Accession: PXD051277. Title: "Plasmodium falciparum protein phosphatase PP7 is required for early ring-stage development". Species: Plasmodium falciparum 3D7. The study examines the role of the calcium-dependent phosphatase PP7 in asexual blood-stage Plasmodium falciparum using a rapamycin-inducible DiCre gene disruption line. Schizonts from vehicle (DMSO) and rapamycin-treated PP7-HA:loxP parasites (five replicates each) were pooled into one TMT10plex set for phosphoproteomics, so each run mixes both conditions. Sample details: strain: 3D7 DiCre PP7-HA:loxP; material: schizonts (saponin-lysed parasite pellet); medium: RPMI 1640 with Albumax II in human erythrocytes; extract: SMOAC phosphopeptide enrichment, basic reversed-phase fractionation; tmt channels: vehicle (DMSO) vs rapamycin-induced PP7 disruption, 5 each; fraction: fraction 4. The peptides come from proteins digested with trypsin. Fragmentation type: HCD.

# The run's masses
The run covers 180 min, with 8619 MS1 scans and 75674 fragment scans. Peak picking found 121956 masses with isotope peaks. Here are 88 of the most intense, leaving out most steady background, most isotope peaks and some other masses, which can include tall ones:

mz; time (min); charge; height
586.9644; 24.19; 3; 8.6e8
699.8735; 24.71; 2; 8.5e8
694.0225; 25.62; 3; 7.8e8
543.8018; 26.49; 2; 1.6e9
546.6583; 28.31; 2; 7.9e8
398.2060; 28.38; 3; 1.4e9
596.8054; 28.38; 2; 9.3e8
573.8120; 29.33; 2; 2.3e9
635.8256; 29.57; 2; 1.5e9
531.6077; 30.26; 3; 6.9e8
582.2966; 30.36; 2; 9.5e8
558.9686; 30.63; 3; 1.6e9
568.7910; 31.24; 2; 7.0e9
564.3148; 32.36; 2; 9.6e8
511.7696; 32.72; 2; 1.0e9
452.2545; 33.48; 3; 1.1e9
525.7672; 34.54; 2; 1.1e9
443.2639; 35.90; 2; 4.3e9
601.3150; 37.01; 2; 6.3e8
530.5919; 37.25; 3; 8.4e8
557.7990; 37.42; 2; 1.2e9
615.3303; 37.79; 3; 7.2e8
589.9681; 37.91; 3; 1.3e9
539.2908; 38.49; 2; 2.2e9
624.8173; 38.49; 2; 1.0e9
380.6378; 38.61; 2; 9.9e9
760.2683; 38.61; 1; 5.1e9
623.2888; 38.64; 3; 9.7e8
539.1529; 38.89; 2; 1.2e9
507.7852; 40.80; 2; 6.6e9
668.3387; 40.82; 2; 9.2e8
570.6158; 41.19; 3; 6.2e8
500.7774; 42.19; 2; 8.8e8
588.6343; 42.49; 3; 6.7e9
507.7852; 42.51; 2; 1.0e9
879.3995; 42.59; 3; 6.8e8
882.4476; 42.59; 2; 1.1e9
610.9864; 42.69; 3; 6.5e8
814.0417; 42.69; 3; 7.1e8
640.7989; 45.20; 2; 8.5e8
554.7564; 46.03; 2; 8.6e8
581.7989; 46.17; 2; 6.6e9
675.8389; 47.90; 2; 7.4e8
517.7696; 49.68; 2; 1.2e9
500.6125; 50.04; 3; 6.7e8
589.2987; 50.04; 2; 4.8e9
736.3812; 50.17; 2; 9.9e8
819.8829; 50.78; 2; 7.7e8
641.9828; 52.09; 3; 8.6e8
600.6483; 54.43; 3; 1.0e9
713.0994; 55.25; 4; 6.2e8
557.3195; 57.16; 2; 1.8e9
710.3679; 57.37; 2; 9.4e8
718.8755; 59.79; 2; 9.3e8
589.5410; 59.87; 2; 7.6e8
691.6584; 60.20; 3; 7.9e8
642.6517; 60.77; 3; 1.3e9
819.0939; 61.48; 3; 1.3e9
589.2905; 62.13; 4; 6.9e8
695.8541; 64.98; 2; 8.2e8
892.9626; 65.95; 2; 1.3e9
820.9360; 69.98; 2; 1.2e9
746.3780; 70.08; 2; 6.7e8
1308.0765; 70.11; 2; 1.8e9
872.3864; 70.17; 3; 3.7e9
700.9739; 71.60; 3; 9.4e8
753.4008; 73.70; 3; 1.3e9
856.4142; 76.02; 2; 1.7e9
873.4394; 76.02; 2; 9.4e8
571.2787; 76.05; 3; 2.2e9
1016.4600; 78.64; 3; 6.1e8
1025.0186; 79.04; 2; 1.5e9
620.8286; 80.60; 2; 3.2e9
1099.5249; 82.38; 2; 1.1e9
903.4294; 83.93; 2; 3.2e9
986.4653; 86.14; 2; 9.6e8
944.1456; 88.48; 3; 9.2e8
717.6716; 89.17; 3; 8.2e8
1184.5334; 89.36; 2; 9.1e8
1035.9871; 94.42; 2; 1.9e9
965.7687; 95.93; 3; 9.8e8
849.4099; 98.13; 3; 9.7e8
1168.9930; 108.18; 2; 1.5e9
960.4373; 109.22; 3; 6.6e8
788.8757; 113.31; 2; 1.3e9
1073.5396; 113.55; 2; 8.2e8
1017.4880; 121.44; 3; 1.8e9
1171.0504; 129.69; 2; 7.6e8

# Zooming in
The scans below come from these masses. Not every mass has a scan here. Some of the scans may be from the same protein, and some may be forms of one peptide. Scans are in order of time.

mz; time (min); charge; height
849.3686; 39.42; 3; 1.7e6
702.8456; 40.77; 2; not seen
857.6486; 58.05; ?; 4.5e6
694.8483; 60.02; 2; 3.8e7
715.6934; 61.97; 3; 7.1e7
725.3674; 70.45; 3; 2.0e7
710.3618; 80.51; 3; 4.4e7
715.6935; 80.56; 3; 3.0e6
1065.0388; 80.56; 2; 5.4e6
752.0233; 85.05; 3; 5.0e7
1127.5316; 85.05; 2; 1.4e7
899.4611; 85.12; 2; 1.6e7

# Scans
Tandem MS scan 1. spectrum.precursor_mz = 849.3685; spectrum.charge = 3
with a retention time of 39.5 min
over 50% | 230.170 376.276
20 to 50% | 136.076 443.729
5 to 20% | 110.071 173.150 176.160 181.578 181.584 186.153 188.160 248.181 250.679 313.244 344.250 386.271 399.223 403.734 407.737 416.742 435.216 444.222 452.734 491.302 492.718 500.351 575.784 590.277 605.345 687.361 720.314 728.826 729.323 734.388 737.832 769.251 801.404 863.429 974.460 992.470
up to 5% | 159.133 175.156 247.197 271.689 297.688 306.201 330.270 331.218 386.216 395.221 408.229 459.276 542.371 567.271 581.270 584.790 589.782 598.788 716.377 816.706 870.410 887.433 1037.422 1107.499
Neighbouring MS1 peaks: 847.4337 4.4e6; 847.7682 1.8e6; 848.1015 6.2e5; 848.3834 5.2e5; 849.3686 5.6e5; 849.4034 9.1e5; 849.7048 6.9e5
Possible peptides:
1) (tmt)-RRS(ph)C(cam)DYEYDEEENDK(tmt) (confidence 99%)
Annotated peaks:
136.076 → imm Y
230.170 → intact tag
271.689 → b(2)^2
306.201 → b(3)-98^2
376.276 → y(1)
386.216 → b(4)-98^2
386.271 → b(1)
443.729 → b(5)-98^2
491.302 → y(2)
492.718 → b(5)^2
542.371 → b(2)
589.782 → b(7)-98^2
605.345 → y(3)
716.377 → y(4)-18
728.826 → b(9)-98^2
729.323 → b(9)-98^2 iso1
734.388 → y(4)
816.706 → parent-98^3
863.429 → y(5)
974.460 → y(6)-18
992.470 → y(6)
1107.499 → y(7)

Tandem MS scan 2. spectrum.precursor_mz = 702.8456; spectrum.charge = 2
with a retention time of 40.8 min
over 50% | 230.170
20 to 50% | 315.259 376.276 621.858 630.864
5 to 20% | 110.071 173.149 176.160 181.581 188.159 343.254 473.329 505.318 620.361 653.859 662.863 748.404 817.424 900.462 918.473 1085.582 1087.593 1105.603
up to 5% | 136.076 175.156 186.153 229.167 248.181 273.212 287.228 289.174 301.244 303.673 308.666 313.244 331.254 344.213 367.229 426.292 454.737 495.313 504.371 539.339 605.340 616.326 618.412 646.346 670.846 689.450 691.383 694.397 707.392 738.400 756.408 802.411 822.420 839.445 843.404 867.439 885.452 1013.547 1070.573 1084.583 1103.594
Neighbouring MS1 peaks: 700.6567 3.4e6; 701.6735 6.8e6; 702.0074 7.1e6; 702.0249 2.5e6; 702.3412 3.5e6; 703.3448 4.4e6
Possible peptides:
1) (tmt)-IM(ox)S(ph)GGEEK(tmt) (confidence 99%)
Annotated peaks:
230.170 → intact tag
315.259 → a(1)
343.254 → b(1)
376.276 → y(1)
426.292 → b(2)-64
505.318 → y(2)
653.859 → parent-98^2
670.846 → parent-64^2
691.383 → y(4)
748.404 → y(5)
817.424 → y(6)-98

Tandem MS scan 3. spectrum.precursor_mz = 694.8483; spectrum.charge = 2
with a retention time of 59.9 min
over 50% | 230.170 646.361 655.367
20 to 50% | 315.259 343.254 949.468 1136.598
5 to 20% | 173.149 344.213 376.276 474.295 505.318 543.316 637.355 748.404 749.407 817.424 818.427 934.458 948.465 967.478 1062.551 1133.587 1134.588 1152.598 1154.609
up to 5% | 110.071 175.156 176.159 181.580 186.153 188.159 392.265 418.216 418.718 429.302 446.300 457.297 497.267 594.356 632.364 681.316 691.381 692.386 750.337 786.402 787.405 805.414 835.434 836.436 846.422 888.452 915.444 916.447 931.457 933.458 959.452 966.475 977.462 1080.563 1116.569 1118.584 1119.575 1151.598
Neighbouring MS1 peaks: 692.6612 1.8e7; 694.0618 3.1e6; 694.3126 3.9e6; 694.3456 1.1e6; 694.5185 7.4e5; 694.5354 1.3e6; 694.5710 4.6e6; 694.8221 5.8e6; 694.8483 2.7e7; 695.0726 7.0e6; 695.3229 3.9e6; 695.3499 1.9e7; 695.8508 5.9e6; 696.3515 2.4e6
Relative to scan 2, this peptide measures about 15.99 Da lighter. Recurring here: that scan's b(1), y(1), y(2), y(4) and y(5).
Possible peptides:
1) (tmt)-IMS(ph)GGEEK(tmt) (confidence 99%)
Annotated peaks:
230.170 → intact tag
315.259 → a(1)
343.254 → b(1)
376.276 → y(1)
446.300 → a(2)
474.295 → b(2)
505.318 → y(2)
543.316 → b(3)-98
691.381 → y(4)
748.404 → y(5)
786.402 → b(6)-98
817.424 → y(6)-98
915.444 → b(7)-98
948.465 → y(7)-98

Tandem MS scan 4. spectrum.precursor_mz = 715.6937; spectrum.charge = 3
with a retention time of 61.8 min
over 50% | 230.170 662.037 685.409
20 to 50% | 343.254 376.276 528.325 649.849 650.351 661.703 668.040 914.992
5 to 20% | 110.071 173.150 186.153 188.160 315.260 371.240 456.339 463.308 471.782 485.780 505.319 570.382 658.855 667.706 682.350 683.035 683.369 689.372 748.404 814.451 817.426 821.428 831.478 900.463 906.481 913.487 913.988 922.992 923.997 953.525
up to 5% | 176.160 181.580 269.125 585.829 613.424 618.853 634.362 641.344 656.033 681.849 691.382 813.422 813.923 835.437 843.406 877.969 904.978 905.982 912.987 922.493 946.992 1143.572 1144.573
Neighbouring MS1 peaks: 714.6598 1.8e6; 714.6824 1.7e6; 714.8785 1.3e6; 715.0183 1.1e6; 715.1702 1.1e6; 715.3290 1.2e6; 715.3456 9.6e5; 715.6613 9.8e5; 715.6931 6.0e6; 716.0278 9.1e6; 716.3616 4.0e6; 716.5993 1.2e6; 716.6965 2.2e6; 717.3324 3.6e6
Compared with scan 2, this peptide measures about 740.38 Da heavier. Recurring here: that scan's b(1), y(1), y(2), y(4) and y(5).
Possible peptides:
1) (tmt)-IINDERIM(ox)S(ph)GGEEK(tmt) (confidence 99%)
Annotated peaks:
230.170 → intact tag
315.260 → a(1)
343.254 → b(1)
376.276 → y(1)
456.339 → b(2)
485.780 → b(6)^2
505.319 → y(2)
570.382 → b(3)
634.362 → y(3)
650.351 → b(9)-98^2
681.849 → y(10)-98^2
682.350 → y(10)-98^2 iso1
683.035 → parent-98^3
683.369 → parent-98^3 iso1
685.409 → b(4)
691.382 → y(4)
748.404 → y(5)
814.451 → b(5)
817.426 → y(6)-98
953.525 → b(6)-17

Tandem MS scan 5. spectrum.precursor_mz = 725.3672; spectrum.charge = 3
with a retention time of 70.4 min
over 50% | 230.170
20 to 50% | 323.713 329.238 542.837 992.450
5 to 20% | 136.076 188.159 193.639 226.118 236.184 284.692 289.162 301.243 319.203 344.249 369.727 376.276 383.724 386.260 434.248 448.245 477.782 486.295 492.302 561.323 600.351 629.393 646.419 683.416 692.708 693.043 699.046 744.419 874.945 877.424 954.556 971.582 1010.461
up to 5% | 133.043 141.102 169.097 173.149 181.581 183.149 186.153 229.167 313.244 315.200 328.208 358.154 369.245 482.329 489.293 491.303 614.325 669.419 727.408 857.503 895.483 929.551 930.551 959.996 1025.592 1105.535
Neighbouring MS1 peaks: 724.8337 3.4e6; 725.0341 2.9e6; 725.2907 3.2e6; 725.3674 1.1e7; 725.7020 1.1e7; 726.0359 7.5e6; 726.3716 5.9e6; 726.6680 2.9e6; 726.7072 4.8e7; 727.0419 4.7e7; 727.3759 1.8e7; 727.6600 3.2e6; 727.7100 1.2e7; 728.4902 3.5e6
Possible peptides:
1) (tmt)-VYS(ph)SNDDIPLDNRK(tmt) (confidence 80%)
2) (tmt)-VYSS(ph)NDDIPLDNRK(tmt) (confidence 15%)
Too few site-determining ions to place the modification firmly.
Annotated peaks for the leading candidate:
136.076 → imm Y
230.170 → intact tag
301.243 → a(1)
315.200 → y(3)-17^2
323.713 → y(3)^2
329.238 → b(1)
376.276 → y(1)
477.782 → y(6)-17^2
486.295 → y(6)^2
492.302 → b(2)
542.837 → y(7)^2
561.323 → b(3)-98
600.351 → y(8)^2
629.393 → y(3)-17
646.419 → y(3)
692.708 → parent-98^3
744.419 → y(4)-17
857.503 → y(5)-17
877.424 → b(6)-98
954.556 → y(6)-17
971.582 → y(6)
992.450 → b(7)-98
1105.535 → b(8)-98

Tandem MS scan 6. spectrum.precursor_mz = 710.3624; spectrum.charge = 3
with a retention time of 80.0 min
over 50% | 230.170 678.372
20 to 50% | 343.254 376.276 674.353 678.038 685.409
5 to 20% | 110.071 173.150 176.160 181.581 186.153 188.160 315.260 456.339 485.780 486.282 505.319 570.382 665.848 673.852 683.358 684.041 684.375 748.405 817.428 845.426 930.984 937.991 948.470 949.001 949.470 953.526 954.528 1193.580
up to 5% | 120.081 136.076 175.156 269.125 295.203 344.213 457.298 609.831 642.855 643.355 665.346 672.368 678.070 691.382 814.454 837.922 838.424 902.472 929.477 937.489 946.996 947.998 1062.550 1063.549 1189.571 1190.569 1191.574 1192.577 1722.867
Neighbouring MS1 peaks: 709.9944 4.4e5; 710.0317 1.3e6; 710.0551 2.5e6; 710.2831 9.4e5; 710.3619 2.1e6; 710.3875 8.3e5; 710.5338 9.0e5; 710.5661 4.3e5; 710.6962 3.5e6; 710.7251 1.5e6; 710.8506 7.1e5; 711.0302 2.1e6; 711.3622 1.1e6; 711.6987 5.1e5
Compared with scan 4, this peptide measures about 15.99 Da lighter. Recurring here: that scan's b(3), b(4), b(5), b(6)^2, y(1), y(2), y(4) and y(5).
Possible peptides:
1) (tmt)-IINDERIMS(ph)GGEEK(tmt) (confidence 99%)
Annotated peaks:
230.170 → intact tag
315.260 → a(1)
343.254 → b(1)
376.276 → y(1)
456.339 → b(2)
485.780 → b(6)^2
505.319 → y(2)
570.382 → b(3)
673.852 → y(10)-98^2
674.353 → y(4)-17
685.409 → b(4)
691.382 → y(4)
748.405 → y(5)
814.454 → b(5)
817.428 → y(6)-98
948.470 → y(7)-98
953.526 → b(6)-17

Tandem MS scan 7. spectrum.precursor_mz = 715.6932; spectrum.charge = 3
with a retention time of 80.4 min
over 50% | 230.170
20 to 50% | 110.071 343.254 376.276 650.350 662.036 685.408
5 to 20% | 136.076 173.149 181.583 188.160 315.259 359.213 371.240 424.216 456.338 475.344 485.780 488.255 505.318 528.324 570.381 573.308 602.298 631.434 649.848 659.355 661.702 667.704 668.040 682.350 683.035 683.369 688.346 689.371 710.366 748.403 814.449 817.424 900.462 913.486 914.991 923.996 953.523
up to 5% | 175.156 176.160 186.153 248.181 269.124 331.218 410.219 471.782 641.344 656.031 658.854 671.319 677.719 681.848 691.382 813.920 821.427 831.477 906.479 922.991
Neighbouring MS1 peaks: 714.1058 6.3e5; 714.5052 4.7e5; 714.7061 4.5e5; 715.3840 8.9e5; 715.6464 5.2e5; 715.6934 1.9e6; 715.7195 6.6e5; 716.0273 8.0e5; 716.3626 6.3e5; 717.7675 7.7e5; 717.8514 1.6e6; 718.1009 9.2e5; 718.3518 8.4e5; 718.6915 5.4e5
Same precursor as scan 4, but 19 min later. The peaks in common include scan 4's b(3), b(4), b(5), b(6)^2, y(1), y(2), y(4) and y(5).
Possible peptides:
1) (tmt)-IINDERIM(ox)S(ph)GGEEK(tmt) (confidence 99%)
Annotated peaks:
230.170 → intact tag
315.259 → a(1)
343.254 → b(1)
376.276 → y(1)
456.338 → b(2)
485.780 → b(6)^2
505.318 → y(2)
570.381 → b(3)
650.350 → b(9)-98^2
681.848 → y(10)-98^2
682.350 → y(10)-98^2 iso1
683.035 → parent-98^3
683.369 → parent-98^3 iso1
685.408 → b(4)
691.382 → y(4)
748.403 → y(5)
814.449 → b(5)
817.424 → y(6)-98
953.523 → b(6)-17

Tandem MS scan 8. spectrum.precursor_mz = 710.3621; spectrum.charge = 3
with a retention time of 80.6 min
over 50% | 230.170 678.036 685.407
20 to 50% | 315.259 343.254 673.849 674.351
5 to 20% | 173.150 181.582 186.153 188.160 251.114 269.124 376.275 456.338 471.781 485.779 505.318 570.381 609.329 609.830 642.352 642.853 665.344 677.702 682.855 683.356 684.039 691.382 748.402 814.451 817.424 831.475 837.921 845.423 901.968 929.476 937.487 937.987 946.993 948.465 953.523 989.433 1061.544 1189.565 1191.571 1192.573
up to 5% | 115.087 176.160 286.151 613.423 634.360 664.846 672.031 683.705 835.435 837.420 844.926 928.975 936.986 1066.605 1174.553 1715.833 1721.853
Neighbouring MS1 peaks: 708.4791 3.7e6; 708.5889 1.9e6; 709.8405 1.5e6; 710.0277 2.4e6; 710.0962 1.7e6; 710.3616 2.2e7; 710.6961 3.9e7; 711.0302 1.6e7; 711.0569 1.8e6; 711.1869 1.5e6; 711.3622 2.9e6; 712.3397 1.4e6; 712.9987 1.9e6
The same precursor as scan 6. The peaks in common include scan 6's b(3), b(4), b(5), b(6)^2, y(1), y(2), y(4) and y(5).
Possible peptides:
1) (tmt)-IINDERIMS(ph)GGEEK(tmt) (confidence 99%)
Annotated peaks:
230.170 → intact tag
286.151 → internal ER
315.259 → a(1)
343.254 → b(1)
376.275 → y(1)
456.338 → b(2)
485.779 → b(6)^2
505.318 → y(2)
570.381 → b(3)
609.329 → y(9)-98^2
609.830 → y(9)-98^2 iso1
634.360 → y(3)
642.352 → b(9)-98^2
642.853 → b(9)-98^2 iso1
673.849 → y(10)-98^2
674.351 → y(4)-17
677.702 → parent-98^3
685.407 → b(4)
691.382 → y(4)
748.402 → y(5)
814.451 → b(5)
817.424 → y(6)-98
844.926 → y(13)-98^2
948.465 → y(7)-98
953.523 → b(6)-17
1061.544 → y(8)-98
1066.605 → b(7)-17

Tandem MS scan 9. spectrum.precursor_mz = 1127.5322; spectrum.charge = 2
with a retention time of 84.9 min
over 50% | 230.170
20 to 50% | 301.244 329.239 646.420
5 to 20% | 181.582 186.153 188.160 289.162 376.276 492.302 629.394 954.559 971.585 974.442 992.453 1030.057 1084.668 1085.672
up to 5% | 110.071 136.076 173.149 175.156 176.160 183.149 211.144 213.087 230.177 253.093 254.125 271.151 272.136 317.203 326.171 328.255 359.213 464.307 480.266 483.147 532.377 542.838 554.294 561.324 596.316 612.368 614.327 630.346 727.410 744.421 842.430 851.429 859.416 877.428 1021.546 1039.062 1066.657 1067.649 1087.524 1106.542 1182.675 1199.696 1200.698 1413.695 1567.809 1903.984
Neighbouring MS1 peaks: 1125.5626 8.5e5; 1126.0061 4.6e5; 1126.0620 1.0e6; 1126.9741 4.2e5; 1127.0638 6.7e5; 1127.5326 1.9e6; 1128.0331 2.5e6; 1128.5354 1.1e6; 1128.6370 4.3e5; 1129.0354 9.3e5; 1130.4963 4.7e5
Possible peptides:
1) (tmt)-VYS(ph)S(ph)NDDIPLDNRK(tmt) (confidence 99%)
Annotated peaks:
136.076 → imm Y
183.149 → internal IP-28
211.144 → internal IP
230.170 → intact tag
271.151 → internal NR
301.244 → a(1)
326.171 → internal DIP
329.239 → b(1)
376.276 → y(1)
464.307 → a(2)
492.302 → b(2)
532.377 → y(2)
542.838 → y(7)^2
561.324 → b(3)-98
596.316 → internal PLDNR
629.394 → y(3)-17
646.420 → y(3)
744.421 → y(4)-17
954.559 → y(6)-17
971.585 → y(6)
1066.657 → y(7)-18
1067.649 → y(7)-17
1084.668 → y(7)
1085.672 → y(7) iso1
1182.675 → y(8)-17
1199.696 → y(8)

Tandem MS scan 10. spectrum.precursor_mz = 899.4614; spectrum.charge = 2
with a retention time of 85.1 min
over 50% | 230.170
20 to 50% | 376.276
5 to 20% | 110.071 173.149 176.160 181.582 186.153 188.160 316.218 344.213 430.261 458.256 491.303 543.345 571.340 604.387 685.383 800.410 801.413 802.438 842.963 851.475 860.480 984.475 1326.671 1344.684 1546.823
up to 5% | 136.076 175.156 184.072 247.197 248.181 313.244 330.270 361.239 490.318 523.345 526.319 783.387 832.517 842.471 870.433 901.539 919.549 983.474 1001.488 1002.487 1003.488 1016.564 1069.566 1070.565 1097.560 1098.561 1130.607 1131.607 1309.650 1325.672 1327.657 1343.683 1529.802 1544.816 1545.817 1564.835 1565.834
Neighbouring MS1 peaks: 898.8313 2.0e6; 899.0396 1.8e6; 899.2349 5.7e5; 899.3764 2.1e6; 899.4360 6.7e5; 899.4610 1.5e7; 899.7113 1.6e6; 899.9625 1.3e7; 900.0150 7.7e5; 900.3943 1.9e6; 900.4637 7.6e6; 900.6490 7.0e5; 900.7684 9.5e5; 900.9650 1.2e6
Possible peptides:
1) (tmt)-NNLNDS(ph)NILDK(tmt) (confidence 99%)
Annotated peaks:
230.170 → intact tag
316.218 → a(1)
344.213 → b(1)
376.276 → y(1)
430.261 → a(2)
458.256 → b(2)
491.303 → y(2)
543.345 → a(3)
571.340 → b(3)
604.387 → y(3)
685.383 → b(4)
783.387 → b(5)-17
800.410 → b(5)
983.474 → b(7)-98

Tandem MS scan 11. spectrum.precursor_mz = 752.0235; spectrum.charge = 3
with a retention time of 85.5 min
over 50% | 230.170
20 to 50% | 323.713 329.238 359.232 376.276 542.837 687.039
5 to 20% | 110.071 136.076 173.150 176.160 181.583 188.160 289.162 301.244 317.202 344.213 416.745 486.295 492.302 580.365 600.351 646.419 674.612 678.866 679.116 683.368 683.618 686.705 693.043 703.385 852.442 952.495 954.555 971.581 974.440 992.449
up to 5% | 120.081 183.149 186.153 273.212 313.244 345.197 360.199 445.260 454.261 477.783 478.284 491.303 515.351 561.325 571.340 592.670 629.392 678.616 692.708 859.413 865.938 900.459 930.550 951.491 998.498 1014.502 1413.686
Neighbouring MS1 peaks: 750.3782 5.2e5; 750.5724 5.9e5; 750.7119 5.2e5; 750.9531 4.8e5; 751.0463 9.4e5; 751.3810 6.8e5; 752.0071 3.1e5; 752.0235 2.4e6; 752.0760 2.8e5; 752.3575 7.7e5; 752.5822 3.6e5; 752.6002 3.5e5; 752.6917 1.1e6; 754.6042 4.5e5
The same neutral mass as scan 9, at another charge. The peaks in common include that scan's b(1), b(2), y(1), y(3), y(6) and y(7)^2.
Possible peptides:
1) (tmt)-VYS(ph)S(ph)NDDIPLDNRK(tmt) (confidence 99%)
Annotated peaks:
136.076 → imm Y
230.170 → intact tag
301.244 → a(1)
323.713 → y(3)^2
329.238 → b(1)
376.276 → y(1)
477.783 → y(6)-17^2
478.284 → y(6)-17^2 iso1
486.295 → y(6)^2
492.302 → b(2)
515.351 → y(2)-17
542.837 → y(7)^2
561.325 → b(3)-98
600.351 → y(8)^2
629.392 → y(3)-17
646.419 → y(3)
954.555 → y(6)-17
971.581 → y(6)

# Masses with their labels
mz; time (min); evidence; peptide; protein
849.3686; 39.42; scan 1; (tmt)-RRS(ph)C(cam)DYEYDEEENDK(tmt); GTPase-activating protein, putative (Q8IM43)
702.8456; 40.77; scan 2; (tmt)-IM(ox)S(ph)GGEEK(tmt); GTPase-activating protein, putative (Q8IM43)
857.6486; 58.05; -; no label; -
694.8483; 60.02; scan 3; (tmt)-IMS(ph)GGEEK(tmt); GTPase-activating protein, putative (Q8IM43)
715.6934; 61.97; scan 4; (tmt)-IINDERIM(ox)S(ph)GGEEK(tmt); GTPase-activating protein, putative (Q8IM43)
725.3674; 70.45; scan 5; (tmt)-VYS(ph)SNDDIPLDNRK(tmt) (site uncertain); GTPase-activating protein, putative (Q8IM43)
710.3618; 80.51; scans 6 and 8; (tmt)-IINDERIMS(ph)GGEEK(tmt); GTPase-activating protein, putative (Q8IM43)
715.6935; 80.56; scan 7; (tmt)-IINDERIM(ox)S(ph)GGEEK(tmt); GTPase-activating protein, putative (Q8IM43)
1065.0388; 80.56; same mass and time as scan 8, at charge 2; (tmt)-IINDERIMS(ph)GGEEK(tmt); GTPase-activating protein, putative (Q8IM43)
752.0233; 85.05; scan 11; (tmt)-VYS(ph)S(ph)NDDIPLDNRK(tmt); GTPase-activating protein, putative (Q8IM43)
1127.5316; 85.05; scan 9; (tmt)-VYS(ph)S(ph)NDDIPLDNRK(tmt); GTPase-activating protein, putative (Q8IM43)
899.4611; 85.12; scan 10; (tmt)-NNLNDS(ph)NILDK(tmt); GTPase-activating protein, putative (Q8IM43)

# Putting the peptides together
- Scans 1, 2, 3, 4, 5, 6, 7, 8, 9, 10 and 11: 5 peptides of GTPase-activating protein, putative (PF3D7_1405100, Q8IM43). These scans cover residues 2-15, 32-60 and 72-82 of its 1157 residues.